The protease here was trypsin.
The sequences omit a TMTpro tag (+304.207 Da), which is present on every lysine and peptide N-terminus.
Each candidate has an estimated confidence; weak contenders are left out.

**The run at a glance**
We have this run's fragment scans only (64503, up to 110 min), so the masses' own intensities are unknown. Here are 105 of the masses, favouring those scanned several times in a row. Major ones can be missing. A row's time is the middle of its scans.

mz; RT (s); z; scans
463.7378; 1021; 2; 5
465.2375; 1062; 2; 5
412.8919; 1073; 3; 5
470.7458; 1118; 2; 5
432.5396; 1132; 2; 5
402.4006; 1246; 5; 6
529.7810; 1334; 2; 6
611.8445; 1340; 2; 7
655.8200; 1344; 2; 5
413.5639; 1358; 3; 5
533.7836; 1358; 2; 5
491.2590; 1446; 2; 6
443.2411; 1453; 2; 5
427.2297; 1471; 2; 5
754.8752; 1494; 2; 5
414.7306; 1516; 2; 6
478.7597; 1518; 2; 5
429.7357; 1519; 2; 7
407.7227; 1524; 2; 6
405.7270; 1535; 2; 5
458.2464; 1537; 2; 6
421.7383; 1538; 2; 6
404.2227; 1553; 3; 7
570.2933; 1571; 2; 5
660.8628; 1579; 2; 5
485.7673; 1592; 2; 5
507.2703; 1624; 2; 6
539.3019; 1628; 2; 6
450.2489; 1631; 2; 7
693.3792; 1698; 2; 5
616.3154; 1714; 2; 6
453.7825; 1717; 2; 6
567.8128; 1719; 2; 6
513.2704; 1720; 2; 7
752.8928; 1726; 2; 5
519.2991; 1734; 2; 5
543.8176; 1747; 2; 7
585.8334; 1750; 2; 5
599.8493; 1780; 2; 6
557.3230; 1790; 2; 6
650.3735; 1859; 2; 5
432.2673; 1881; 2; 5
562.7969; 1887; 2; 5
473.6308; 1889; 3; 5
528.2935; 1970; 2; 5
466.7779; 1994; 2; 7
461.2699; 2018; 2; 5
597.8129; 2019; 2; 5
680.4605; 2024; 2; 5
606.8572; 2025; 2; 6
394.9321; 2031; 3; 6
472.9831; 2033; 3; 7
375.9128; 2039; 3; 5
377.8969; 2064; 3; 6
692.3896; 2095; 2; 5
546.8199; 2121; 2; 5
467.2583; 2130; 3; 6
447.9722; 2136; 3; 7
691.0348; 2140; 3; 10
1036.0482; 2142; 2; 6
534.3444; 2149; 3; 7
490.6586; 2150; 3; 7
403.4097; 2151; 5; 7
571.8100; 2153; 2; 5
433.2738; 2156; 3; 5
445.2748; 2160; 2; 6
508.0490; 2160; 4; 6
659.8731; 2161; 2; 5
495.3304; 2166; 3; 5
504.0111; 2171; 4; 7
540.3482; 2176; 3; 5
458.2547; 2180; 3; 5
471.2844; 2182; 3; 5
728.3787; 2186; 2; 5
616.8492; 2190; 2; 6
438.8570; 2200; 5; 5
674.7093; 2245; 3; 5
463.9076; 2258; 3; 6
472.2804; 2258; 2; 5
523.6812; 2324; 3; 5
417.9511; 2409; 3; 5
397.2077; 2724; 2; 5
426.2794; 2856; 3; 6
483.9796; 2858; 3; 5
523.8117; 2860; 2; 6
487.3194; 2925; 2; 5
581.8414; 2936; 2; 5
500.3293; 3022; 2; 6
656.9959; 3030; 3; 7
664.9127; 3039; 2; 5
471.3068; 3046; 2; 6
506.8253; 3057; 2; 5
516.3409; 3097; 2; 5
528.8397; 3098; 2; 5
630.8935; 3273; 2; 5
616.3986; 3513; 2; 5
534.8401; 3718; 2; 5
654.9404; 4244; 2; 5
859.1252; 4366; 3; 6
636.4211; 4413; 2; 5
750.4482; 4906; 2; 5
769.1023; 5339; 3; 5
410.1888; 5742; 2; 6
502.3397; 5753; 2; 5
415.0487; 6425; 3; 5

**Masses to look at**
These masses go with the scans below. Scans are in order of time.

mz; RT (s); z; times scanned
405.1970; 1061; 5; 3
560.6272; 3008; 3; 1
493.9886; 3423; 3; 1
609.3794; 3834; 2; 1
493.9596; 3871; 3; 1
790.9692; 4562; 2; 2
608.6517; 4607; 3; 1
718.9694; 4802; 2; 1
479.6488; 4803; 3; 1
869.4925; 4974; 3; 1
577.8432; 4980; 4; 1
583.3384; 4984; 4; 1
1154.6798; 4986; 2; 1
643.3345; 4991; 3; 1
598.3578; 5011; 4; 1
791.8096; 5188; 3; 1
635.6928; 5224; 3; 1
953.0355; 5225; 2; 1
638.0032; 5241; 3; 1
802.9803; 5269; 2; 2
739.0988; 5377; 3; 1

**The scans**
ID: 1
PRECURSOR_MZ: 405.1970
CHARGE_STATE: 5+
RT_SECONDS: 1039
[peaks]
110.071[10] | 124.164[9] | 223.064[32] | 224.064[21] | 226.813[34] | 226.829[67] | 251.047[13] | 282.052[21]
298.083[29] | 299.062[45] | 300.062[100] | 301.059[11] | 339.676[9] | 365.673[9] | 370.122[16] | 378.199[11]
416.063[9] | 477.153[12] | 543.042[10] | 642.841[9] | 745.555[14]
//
Putative peptide: not identified

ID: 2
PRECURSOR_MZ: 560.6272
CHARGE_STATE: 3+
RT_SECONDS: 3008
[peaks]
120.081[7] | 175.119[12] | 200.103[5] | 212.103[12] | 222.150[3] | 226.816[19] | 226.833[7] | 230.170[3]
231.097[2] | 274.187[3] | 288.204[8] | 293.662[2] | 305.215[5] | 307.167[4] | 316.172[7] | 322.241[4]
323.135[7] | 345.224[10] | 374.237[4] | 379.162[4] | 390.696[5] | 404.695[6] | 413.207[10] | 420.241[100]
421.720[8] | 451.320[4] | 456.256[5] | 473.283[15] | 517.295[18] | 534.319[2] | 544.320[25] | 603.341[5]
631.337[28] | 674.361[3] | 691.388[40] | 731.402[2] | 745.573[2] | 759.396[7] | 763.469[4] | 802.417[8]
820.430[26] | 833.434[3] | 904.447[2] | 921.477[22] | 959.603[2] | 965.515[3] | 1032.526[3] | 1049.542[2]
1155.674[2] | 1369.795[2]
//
Putative peptide: DPNQTEFAQAVR
Estimated confidence: almost certain, 99%
Runners-up: none
Fragment ions:
175.12  y1
274.19  y2
345.22  y3
473.28  y4
544.32  y5
691.39  y6
820.43  y7
921.48  y8
1049.54  y9
420.24  b1
517.30  b2
631.34  b3
759.40  b4
456.26  y4-NH3
674.36  y6-NH3
802.42  y7-H2O
904.45  y8-NH3
603.34  a3
731.40  a4
200.10  internal AQ
212.10  internal PN
231.10  internal TE
120.08  immonium F
305.22  cleaved tag

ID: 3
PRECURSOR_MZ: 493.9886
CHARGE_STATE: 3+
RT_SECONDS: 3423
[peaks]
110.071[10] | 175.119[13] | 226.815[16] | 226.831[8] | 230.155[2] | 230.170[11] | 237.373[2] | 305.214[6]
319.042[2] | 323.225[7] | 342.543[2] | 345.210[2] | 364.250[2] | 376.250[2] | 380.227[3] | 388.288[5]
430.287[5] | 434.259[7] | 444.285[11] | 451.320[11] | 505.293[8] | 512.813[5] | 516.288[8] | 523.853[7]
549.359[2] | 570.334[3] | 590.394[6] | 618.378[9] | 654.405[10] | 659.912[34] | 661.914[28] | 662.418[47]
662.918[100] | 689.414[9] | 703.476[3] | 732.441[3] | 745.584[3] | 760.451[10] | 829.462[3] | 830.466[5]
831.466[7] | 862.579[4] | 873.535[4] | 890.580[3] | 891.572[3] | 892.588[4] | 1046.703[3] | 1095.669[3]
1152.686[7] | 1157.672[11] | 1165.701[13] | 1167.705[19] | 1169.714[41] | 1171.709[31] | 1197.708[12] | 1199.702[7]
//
Putative peptide: EALAALKR
Estimated confidence: highly likely, 90%
Runners-up: none
Fragment ions:
175.12  y1
862.58  y5
1046.70  y7
523.85  y7^2+
434.26  b1
505.29  b2
618.38  b3
689.41  b4
760.45  b5
873.54  b6
703.48  y3-NH3
305.21  cleaved tag

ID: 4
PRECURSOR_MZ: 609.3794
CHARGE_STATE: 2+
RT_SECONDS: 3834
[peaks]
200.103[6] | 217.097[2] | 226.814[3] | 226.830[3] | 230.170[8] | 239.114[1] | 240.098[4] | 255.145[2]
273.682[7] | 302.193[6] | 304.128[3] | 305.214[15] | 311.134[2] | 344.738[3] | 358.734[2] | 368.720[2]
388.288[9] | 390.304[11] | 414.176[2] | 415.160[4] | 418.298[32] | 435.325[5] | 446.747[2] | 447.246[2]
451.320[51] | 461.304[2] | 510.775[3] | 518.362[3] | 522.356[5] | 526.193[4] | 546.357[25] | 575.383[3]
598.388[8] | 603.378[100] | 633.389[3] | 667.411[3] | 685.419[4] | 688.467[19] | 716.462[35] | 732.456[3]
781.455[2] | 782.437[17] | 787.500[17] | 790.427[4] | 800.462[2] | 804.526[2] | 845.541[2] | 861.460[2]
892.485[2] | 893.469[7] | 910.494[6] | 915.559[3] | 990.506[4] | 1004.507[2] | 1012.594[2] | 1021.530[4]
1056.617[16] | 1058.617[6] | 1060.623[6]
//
Putative peptide: LTNVLTPR
Estimated confidence: about even, 50%
Runners-up: something else (about even, 50%)
Fragment ions:
800.46  y7
418.30  b1
633.39  b3
732.46  b4
845.54  b5
255.15  y2-NH3
390.30  a1
305.21  cleaved tag

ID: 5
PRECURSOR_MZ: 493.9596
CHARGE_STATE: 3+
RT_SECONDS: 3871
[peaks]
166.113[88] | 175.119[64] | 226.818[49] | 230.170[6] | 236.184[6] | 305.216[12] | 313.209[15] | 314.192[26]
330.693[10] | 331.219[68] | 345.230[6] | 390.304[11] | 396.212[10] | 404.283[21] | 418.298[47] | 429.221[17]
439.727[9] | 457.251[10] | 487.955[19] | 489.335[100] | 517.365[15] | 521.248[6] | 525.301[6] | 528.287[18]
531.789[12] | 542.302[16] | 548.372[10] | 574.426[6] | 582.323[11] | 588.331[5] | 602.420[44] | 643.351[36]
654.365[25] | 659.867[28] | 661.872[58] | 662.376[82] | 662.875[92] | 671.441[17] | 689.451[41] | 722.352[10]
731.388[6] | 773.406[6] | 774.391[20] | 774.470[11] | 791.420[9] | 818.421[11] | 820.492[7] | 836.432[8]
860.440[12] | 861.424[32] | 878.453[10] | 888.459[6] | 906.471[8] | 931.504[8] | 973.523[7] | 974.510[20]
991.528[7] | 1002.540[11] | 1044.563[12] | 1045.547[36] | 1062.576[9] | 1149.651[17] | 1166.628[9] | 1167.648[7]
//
Putative peptide: LALSMTIDRR
Estimated confidence: almost certain, 99%
Runners-up: none
Fragment ions:
175.12  y1
331.22  y2
166.11  y2^2+
330.69  y5^2+
791.42  y6
396.21  y6^2+
878.45  y7
439.73  y7^2+
991.53  y8
1062.58  y9
531.79  y9^2+
418.30  b1
489.34  b2
602.42  b3
689.45  b4
820.49  b5
1149.65  b8
313.21  y2-H2O
314.19  y2-NH3
429.22  y3-NH3
542.30  y4-NH3
643.35  y5-NH3
773.41  y6-H2O
774.39  y6-NH3
860.44  y7-H2O
861.42  y7-NH3
973.52  y8-H2O
974.51  y8-NH3
1044.56  y9-H2O
1045.55  y9-NH3
671.44  b4-H2O
390.30  a1
574.43  a3
487.96  p-H2O^3+
305.22  cleaved tag

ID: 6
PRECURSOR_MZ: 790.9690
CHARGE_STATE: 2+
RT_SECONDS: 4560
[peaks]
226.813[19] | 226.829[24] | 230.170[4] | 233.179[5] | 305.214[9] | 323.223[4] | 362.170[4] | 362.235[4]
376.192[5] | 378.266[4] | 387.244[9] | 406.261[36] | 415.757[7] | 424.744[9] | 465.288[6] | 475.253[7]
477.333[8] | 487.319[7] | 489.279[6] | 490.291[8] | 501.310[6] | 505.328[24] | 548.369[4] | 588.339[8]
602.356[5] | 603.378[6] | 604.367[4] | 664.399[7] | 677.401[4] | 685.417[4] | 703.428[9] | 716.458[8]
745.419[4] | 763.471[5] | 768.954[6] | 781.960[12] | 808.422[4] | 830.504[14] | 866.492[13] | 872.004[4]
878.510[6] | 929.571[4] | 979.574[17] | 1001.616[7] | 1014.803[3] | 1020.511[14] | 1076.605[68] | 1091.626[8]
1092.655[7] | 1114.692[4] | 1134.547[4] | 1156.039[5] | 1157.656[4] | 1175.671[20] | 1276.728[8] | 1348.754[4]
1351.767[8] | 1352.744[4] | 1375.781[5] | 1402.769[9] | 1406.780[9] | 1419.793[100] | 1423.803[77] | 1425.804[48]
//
Putative peptide: unknown

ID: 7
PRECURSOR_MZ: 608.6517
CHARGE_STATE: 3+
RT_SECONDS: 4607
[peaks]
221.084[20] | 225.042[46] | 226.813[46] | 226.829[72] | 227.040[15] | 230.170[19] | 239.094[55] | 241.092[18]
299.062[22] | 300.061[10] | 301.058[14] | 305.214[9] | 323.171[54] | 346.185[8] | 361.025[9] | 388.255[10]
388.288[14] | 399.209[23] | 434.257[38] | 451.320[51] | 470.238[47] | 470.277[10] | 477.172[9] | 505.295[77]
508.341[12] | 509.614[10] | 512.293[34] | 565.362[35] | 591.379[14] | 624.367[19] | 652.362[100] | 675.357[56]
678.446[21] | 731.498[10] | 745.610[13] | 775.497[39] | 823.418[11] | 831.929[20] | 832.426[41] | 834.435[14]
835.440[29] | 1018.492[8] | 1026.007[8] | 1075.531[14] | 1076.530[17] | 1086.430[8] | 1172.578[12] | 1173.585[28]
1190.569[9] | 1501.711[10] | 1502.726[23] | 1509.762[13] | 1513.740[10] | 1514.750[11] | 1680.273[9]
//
Putative peptide: EAFPGD(-h2o)VFYLHSR
Estimated confidence: highly likely, 85%
Runners-up: something else (less likely, 15%)
Fragment ions:
399.21  y3
512.29  y4
675.36  y5
1075.53  y9
1172.58  y10
434.26  b1
505.30  b2
652.36  b3
624.37  a3
305.21  cleaved tag
1076.53  y9 iso1

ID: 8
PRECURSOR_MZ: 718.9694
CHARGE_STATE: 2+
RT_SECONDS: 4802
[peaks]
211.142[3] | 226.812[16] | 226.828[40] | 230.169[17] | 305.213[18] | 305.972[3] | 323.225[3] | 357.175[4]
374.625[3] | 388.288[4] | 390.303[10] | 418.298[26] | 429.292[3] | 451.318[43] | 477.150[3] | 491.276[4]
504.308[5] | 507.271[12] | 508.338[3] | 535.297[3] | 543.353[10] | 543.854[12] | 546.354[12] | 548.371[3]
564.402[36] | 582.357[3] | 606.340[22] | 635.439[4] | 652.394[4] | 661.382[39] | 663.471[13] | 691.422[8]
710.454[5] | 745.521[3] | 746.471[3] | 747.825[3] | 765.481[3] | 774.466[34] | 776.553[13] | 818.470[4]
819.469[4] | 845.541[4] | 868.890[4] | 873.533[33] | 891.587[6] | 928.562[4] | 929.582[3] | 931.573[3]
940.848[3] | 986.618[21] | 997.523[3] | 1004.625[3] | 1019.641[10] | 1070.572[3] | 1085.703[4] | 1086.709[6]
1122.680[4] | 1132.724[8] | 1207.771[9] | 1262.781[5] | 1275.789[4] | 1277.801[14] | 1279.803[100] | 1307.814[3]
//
Putative peptide: LQDLVLK
Estimated confidence: almost certain, 99%
Runners-up: none
Fragment ions:
451.32  y1
564.40  y2
663.47  y3
776.55  y4
891.59  y5
1019.64  y6
418.30  b1
546.35  b2
661.38  b3
774.47  b4
873.53  b5
986.62  b6
390.30  a1
746.47  a4
845.54  a5
710.45  p-NH3^2+
357.18  internal QDL
305.21  cleaved tag

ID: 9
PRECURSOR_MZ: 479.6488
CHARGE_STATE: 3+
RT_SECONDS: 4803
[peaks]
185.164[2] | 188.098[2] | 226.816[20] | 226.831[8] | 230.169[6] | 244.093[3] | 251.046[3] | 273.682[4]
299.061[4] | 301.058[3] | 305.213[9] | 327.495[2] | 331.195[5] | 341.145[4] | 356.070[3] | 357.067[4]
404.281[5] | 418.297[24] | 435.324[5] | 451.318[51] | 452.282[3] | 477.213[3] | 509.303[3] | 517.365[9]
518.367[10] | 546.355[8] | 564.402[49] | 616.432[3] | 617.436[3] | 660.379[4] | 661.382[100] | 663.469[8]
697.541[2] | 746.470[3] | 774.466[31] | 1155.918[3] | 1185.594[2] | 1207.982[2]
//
The same neutral mass as scan 8, in a different charge state and at about the same time. The peaks in common include scan 8's b1, b2, b3, b4, y1, y2 and y3.
Putative peptide: LQDLVLK
Estimated confidence: almost certain, 98%
Runners-up: none
Fragment ions:
451.32  y1
564.40  y2
663.47  y3
418.30  b1
546.36  b2
661.38  b3
774.47  b4
746.47  a4
244.09  internal QD
305.21  cleaved tag

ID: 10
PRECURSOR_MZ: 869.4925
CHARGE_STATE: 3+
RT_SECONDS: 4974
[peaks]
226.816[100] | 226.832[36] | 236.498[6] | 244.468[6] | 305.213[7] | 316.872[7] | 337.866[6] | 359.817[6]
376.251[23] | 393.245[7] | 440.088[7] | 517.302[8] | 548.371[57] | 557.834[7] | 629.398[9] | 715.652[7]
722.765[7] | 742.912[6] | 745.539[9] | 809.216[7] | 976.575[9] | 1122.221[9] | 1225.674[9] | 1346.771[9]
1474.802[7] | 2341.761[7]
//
Putative peptide: APVGVGFTVVDHFTNNVPK
Estimated confidence: highly likely, 90%
Runners-up: none
Fragment ions:
548.37  y2
976.58  y6
1474.80  y10
376.25  b1
629.40  b4
1346.77  b11
305.21  cleaved tag

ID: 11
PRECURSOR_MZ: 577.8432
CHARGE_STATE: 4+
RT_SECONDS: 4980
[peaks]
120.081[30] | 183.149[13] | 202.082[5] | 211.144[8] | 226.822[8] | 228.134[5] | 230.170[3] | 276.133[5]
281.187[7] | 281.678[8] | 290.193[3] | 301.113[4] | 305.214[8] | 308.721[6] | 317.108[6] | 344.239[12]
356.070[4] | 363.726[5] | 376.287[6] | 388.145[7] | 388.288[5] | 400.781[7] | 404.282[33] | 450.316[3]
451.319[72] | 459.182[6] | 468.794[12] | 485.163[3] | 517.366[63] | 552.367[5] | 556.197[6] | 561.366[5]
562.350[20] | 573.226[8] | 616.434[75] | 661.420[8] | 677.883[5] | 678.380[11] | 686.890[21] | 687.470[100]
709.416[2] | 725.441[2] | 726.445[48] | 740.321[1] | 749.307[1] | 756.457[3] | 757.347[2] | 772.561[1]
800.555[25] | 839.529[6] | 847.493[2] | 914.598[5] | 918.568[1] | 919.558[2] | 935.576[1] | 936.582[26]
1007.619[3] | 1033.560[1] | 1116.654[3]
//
Putative peptide: VIVAINSDANAPIFQK
Estimated confidence: almost certain, 99%
Runners-up: none
Fragment ions:
451.32  y1
290.19  y2^2+
726.45  y3
363.73  y3^2+
839.53  y4
936.58  y5
468.79  y5^2+
1007.62  y6
404.28  b1
517.37  b2
616.43  b3
687.47  b4
800.56  b5
914.60  b6
1116.65  b8
561.37  y2-H2O
562.35  y2-NH3
281.68  y2-NH3^2+
709.42  y3-NH3
919.56  y5-NH3
376.29  a1
772.56  a5
183.15  internal PI-CO
202.08  internal NS
211.14  internal PI
228.13  internal IN
276.13  internal FQ
301.11  internal DAN
317.11  internal NSD
388.15  internal NSDA
120.08  immonium F
305.21  cleaved tag
Further peaks fit a co-eluting peptide: LATAWEGFTK/3 at m/z 578.00, with y2 552.37, b4 661.42, y4 756.46, b5 847.49, b7 1033.56

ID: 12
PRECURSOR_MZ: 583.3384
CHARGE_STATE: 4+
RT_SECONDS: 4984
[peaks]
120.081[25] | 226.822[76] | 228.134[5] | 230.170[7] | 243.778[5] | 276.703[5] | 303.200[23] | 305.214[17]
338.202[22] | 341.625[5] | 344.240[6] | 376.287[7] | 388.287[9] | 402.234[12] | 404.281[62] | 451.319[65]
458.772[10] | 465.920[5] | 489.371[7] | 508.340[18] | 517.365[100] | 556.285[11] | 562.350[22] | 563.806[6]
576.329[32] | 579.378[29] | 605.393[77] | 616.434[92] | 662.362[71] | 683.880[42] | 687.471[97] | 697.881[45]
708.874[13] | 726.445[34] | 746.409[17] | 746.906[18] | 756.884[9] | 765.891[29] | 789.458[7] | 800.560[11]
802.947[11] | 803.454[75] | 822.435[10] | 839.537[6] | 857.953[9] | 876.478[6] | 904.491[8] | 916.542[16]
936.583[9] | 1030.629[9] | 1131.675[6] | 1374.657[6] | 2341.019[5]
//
Against scan 11, the neutral mass is about 21.98 Da heavier. Recurring here: scan 11's b2, b3, b4, b5, y1, y3, y4 and y5.
Putative peptide: VIVAINSDANAPIFQK and a sodium ion in place of a proton (+21.982 Da), position not fixed by the fragments
Estimated confidence: highly likely, 90%
Runners-up: none
Fragment ions:
451.32  y1
579.38  y2
726.45  y3
839.54  y4
936.58  y5
708.87  y10^2+
765.89  y11^2+
822.44  y12^2+
857.95  y13^2+
404.28  b1
517.37  b2
616.43  b3
687.47  b4
800.56  b5
562.35  y2-NH3
756.88  y11-H2O^2+
376.29  a1
489.37  a2
228.13  internal IN
120.08  immonium F
305.21  cleaved tag

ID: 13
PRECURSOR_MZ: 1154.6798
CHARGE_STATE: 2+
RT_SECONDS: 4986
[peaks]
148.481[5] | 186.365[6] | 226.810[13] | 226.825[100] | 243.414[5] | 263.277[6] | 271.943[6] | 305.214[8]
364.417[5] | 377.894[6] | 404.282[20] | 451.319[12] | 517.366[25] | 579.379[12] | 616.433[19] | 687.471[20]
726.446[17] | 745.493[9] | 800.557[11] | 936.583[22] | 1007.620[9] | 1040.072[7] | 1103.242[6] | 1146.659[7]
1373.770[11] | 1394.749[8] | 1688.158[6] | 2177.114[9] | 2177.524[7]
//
Same neutral mass as scan 11, in a different charge state and at about the same time. Recurring here: that scan's b2, b3, b4, b5, y1, y3, y5 and y6.
Putative peptide: VIVAINSDANAPIFQK
Estimated confidence: almost certain, 99%
Runners-up: none
Fragment ions:
451.32  y1
579.38  y2
726.45  y3
936.58  y5
1007.62  y6
1394.75  y10
404.28  b1
517.37  b2
616.43  b3
687.47  b4
800.56  b5
305.21  cleaved tag

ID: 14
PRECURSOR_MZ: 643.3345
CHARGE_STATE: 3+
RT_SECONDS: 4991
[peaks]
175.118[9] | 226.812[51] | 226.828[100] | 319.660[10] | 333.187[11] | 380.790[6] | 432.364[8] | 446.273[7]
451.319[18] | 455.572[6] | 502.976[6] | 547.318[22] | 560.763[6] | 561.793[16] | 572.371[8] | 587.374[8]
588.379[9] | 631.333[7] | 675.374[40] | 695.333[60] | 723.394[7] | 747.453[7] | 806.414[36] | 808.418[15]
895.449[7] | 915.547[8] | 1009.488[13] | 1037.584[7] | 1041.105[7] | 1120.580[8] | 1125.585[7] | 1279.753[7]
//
Putative peptide: M(ox)EGGLSNLMQTLASR
Estimated confidence: almost certain, 99%
Runners-up: none
Fragment ions:
175.12  y1
333.19  y3
446.27  y4
547.32  y5
675.37  y6
806.41  y7
1120.58  y10
695.33  b4
808.42  b5
895.45  b6
1009.49  b7
631.33  b4-CH4SO

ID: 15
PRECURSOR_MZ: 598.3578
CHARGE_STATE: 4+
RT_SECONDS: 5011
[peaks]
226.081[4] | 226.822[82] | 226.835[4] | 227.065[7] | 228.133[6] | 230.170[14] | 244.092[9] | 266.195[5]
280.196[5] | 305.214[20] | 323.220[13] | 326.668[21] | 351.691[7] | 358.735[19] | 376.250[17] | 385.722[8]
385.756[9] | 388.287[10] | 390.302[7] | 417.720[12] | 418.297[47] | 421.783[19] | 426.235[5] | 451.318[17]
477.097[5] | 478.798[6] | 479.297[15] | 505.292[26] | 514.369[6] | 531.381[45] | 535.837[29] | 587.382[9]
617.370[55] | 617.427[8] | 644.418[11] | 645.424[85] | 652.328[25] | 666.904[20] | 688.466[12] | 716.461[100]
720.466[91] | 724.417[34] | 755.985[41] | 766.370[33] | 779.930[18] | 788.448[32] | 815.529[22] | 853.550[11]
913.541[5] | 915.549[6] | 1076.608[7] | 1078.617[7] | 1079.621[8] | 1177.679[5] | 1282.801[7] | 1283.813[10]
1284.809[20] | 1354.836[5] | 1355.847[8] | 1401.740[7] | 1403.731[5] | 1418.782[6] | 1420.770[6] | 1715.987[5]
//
Putative peptide: AEM(ox)NIAPGKPLELLLR via the M+1 peak
Estimated confidence: almost certain, 99%
Runners-up: none
Fragment ions:
514.37  y4
853.55  y7
720.47  y10^2+
755.99  y11^2+
376.25  b1
505.29  b2
652.33  b3
766.37  b4
587.38  internal PGK
305.21  cleaved tag

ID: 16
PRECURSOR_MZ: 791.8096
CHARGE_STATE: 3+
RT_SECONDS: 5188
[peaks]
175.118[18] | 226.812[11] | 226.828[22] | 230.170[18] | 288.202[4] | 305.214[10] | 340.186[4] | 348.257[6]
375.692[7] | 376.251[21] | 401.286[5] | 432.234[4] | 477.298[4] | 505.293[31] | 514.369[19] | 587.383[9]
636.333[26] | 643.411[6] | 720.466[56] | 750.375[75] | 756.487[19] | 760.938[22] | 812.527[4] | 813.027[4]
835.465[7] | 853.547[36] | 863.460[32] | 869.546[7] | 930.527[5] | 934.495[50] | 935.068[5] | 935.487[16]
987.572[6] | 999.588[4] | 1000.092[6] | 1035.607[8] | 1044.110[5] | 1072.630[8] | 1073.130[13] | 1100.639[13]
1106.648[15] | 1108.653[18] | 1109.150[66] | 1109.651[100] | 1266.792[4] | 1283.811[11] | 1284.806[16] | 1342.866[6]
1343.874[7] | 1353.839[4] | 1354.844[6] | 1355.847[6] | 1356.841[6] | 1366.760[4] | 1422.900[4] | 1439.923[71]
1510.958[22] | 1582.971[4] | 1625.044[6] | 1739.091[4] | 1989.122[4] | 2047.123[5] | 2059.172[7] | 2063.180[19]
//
Putative peptide: AEMNIAPGKPLELLLR
Estimated confidence: almost certain, 99%
Runners-up: none
Fragment ions:
175.12  y1
288.20  y2
401.29  y3
514.37  y4
643.41  y5
853.55  y7
1342.87  y9
1439.92  y10
720.47  y10^2+
1510.96  y11
812.53  y12^2+
869.55  y13^2+
935.07  y14^2+
999.59  y15^2+
376.25  b1
505.29  b2
636.33  b3
750.38  b4
863.46  b5
934.50  b6
760.94  b9^2+
930.53  b12^2+
1422.90  y10-NH3
348.26  a1
477.30  a2
835.47  a5
340.19  internal PLE
587.38  internal PGK
305.21  cleaved tag
813.03  y12^2+ iso1
1000.09  y15^2+ iso1
1343.87  y9 iso1

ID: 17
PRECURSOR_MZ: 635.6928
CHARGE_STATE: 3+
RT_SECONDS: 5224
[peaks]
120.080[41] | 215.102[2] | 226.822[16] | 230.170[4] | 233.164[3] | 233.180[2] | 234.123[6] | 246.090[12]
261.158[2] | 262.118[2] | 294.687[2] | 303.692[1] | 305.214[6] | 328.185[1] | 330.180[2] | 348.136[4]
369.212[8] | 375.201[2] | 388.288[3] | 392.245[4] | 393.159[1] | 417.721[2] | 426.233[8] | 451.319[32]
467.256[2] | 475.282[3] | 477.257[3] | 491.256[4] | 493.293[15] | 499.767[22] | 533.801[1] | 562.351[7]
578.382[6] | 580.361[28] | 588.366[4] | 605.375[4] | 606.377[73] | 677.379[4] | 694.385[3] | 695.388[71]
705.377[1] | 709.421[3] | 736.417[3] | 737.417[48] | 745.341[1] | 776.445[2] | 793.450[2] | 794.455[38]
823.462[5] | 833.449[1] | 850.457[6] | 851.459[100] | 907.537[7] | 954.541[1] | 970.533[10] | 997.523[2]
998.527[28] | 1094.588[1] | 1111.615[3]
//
Putative peptide: STLMNFLVDEK
Estimated confidence: almost certain, 99%
Runners-up: none
Fragment ions:
451.32  y1
580.36  y2
695.39  y3
794.46  y4
907.54  y5
392.25  b1
493.29  b2
606.38  b3
737.42  b4
851.46  b5
998.53  b6
1111.62  b7
562.35  y2-H2O
677.38  y3-H2O
776.45  y4-H2O
475.28  b2-H2O
588.37  b3-H2O
833.45  b5-H2O
1094.59  b7-NH3
578.38  a3
709.42  a4
823.46  a5
970.53  a6
215.10  internal VD
233.16  internal FL-CO
234.12  internal NF-CO
246.09  internal MN
261.16  internal FL
262.12  internal NF
328.19  internal LVD
375.20  internal NFL
393.16  internal MNF
120.08  immonium F
305.21  cleaved tag

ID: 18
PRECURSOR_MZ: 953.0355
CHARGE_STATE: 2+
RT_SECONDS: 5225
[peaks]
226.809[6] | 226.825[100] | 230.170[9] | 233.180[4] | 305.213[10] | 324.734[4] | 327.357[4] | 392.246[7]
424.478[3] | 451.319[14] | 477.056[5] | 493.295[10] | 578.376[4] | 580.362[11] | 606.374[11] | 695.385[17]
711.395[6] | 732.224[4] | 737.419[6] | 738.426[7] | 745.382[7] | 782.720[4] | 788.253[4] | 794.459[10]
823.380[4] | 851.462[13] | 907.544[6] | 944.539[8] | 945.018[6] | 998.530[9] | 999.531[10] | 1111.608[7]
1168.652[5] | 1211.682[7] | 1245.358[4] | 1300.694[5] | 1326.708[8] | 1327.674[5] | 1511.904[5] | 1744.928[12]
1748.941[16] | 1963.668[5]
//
Same neutral mass as scan 17, in a different charge state and at about the same time. Shared peaks include that scan's b5, b6, b7, y1, y2, y3, y4 and y5.
Putative peptide: STLMNFLVDEK
Estimated confidence: almost certain, 99%
Runners-up: none
Fragment ions:
451.32  y1
580.36  y2
695.39  y3
794.46  y4
907.54  y5
1168.65  y7
392.25  b1
493.30  b2
606.37  b3
737.42  b4
851.46  b5
998.53  b6
1111.61  b7
305.21  cleaved tag
999.53  b6 iso1

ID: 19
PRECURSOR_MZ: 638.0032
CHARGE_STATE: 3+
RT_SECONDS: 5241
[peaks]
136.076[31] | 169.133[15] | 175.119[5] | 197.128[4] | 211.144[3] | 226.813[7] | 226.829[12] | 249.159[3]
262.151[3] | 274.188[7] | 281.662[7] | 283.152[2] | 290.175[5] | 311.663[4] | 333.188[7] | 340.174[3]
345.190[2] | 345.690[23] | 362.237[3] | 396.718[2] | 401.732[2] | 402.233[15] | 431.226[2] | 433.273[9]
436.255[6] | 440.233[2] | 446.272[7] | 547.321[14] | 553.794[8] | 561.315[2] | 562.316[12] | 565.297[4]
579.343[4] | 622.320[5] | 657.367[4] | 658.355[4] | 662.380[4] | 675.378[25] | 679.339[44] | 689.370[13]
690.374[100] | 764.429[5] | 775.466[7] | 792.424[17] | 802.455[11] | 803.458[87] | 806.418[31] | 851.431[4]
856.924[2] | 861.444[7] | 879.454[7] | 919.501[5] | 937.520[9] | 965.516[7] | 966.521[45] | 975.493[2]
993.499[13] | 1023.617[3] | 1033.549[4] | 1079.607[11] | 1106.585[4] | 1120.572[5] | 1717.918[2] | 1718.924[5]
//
Relative to scan 14, this peptide measures about 15.99 Da lighter. Recurring here: that scan's y1, y3, y4, y5, y6, y7 and y10. Shifted by that mass: that scan's b4 to 679.34, b5 to 792.42, b6 to 879.45, b7 to 993.50.
Putative peptide: MEGGLSNLMQTLASR
Estimated confidence: almost certain, 99%
Runners-up: none
Fragment ions:
175.12  y1
262.15  y2
333.19  y3
446.27  y4
547.32  y5
675.38  y6
806.42  y7
919.50  y8
1033.55  y9
1120.57  y10
436.26  b1
565.30  b2
622.32  b3
679.34  b4
792.42  b5
879.45  b6
993.50  b7
1106.59  b8
657.37  y6-H2O
658.36  y6-NH3
861.44  b6-H2O
975.49  b7-H2O
764.43  a5

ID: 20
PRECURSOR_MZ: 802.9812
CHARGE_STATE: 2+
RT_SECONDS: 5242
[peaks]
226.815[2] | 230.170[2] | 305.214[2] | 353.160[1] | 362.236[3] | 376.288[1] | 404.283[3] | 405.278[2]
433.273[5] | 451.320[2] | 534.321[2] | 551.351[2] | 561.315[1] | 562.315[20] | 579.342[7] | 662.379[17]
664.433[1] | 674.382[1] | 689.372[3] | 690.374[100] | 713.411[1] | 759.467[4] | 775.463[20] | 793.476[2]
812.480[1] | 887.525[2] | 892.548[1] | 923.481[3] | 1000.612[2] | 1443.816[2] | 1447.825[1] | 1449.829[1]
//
Putative peptide: VFIEVFDK
Estimated confidence: almost certain, 99%
Runners-up: none
Fragment ions:
451.32  y1
713.41  y3
812.48  y4
404.28  b1
551.35  b2
664.43  b3
793.48  b4
892.55  b5
775.46  b4-H2O
376.29  a1
305.21  cleaved tag

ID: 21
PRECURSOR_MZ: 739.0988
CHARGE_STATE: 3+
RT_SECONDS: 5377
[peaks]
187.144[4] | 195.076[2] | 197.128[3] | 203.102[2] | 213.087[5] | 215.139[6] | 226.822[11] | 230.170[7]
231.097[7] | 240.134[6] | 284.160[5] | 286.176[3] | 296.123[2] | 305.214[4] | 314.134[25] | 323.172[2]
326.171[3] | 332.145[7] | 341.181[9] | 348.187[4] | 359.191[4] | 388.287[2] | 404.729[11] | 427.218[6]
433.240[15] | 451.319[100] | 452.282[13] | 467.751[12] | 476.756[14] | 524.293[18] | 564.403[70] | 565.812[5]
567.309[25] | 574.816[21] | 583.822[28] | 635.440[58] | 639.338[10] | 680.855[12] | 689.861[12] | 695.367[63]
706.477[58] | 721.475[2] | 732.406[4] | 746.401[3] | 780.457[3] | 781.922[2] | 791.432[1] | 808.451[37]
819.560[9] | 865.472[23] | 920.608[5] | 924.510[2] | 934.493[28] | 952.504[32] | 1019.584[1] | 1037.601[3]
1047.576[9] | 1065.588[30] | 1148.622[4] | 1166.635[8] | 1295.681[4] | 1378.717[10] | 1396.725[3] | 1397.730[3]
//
Putative peptide: FN(deam)QIGSLTETLAAIK
Estimated confidence: almost certain, 99%
Runners-up: none
Fragment ions:
451.32  y1
564.40  y2
635.44  y3
706.48  y4
819.56  y5
920.61  y6
452.28  b1
567.31  b2
695.37  b3
808.45  b4
865.47  b5
952.50  b6
1065.59  b7
1166.64  b8
1295.68  b9
1396.73  b10
791.43  b4-NH3
934.49  b6-H2O
1047.58  b7-H2O
1148.62  b8-H2O
1378.72  b10-H2O
780.46  a4
924.51  a6
1037.60  a7
187.14  internal LT-CO
197.13  internal LT-H2O
203.10  internal TE-CO
213.09  internal TE-H2O
215.14  internal LT
231.10  internal TE
286.18  internal TLA
314.13  internal TET-H2O
332.15  internal TET
359.19  internal GSLT
305.21  cleaved tag
1397.73  b10 iso1

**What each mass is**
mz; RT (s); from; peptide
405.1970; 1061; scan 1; no label
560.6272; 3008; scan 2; DPNQTEFAQAVR
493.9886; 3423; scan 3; EALAALKR
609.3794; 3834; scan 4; LTNVLTPR (uncertain)
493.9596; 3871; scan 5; LALSMTIDRR
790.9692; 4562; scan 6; no label
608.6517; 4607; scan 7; EAFPGD(-h2o)VFYLHSR
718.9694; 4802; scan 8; LQDLVLK
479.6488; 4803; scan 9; LQDLVLK
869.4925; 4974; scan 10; APVGVGFTVVDHFTNNVPK
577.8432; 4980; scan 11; VIVAINSDANAPIFQK
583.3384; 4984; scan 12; VIVAINSDANAPIFQK plus a sodium ion in place of a proton (+21.982 Da), site not determined
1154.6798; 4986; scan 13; VIVAINSDANAPIFQK
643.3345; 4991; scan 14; M(ox)EGGLSNLMQTLASR
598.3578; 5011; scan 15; AEM(ox)NIAPGKPLELLLR via the M+1 peak
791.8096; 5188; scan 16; AEMNIAPGKPLELLLR
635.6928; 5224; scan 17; STLMNFLVDEK
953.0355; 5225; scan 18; STLMNFLVDEK
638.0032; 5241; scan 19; MEGGLSNLMQTLASR
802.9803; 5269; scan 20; VFIEVFDK
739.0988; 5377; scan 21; FN(deam)QIGSLTETLAAIK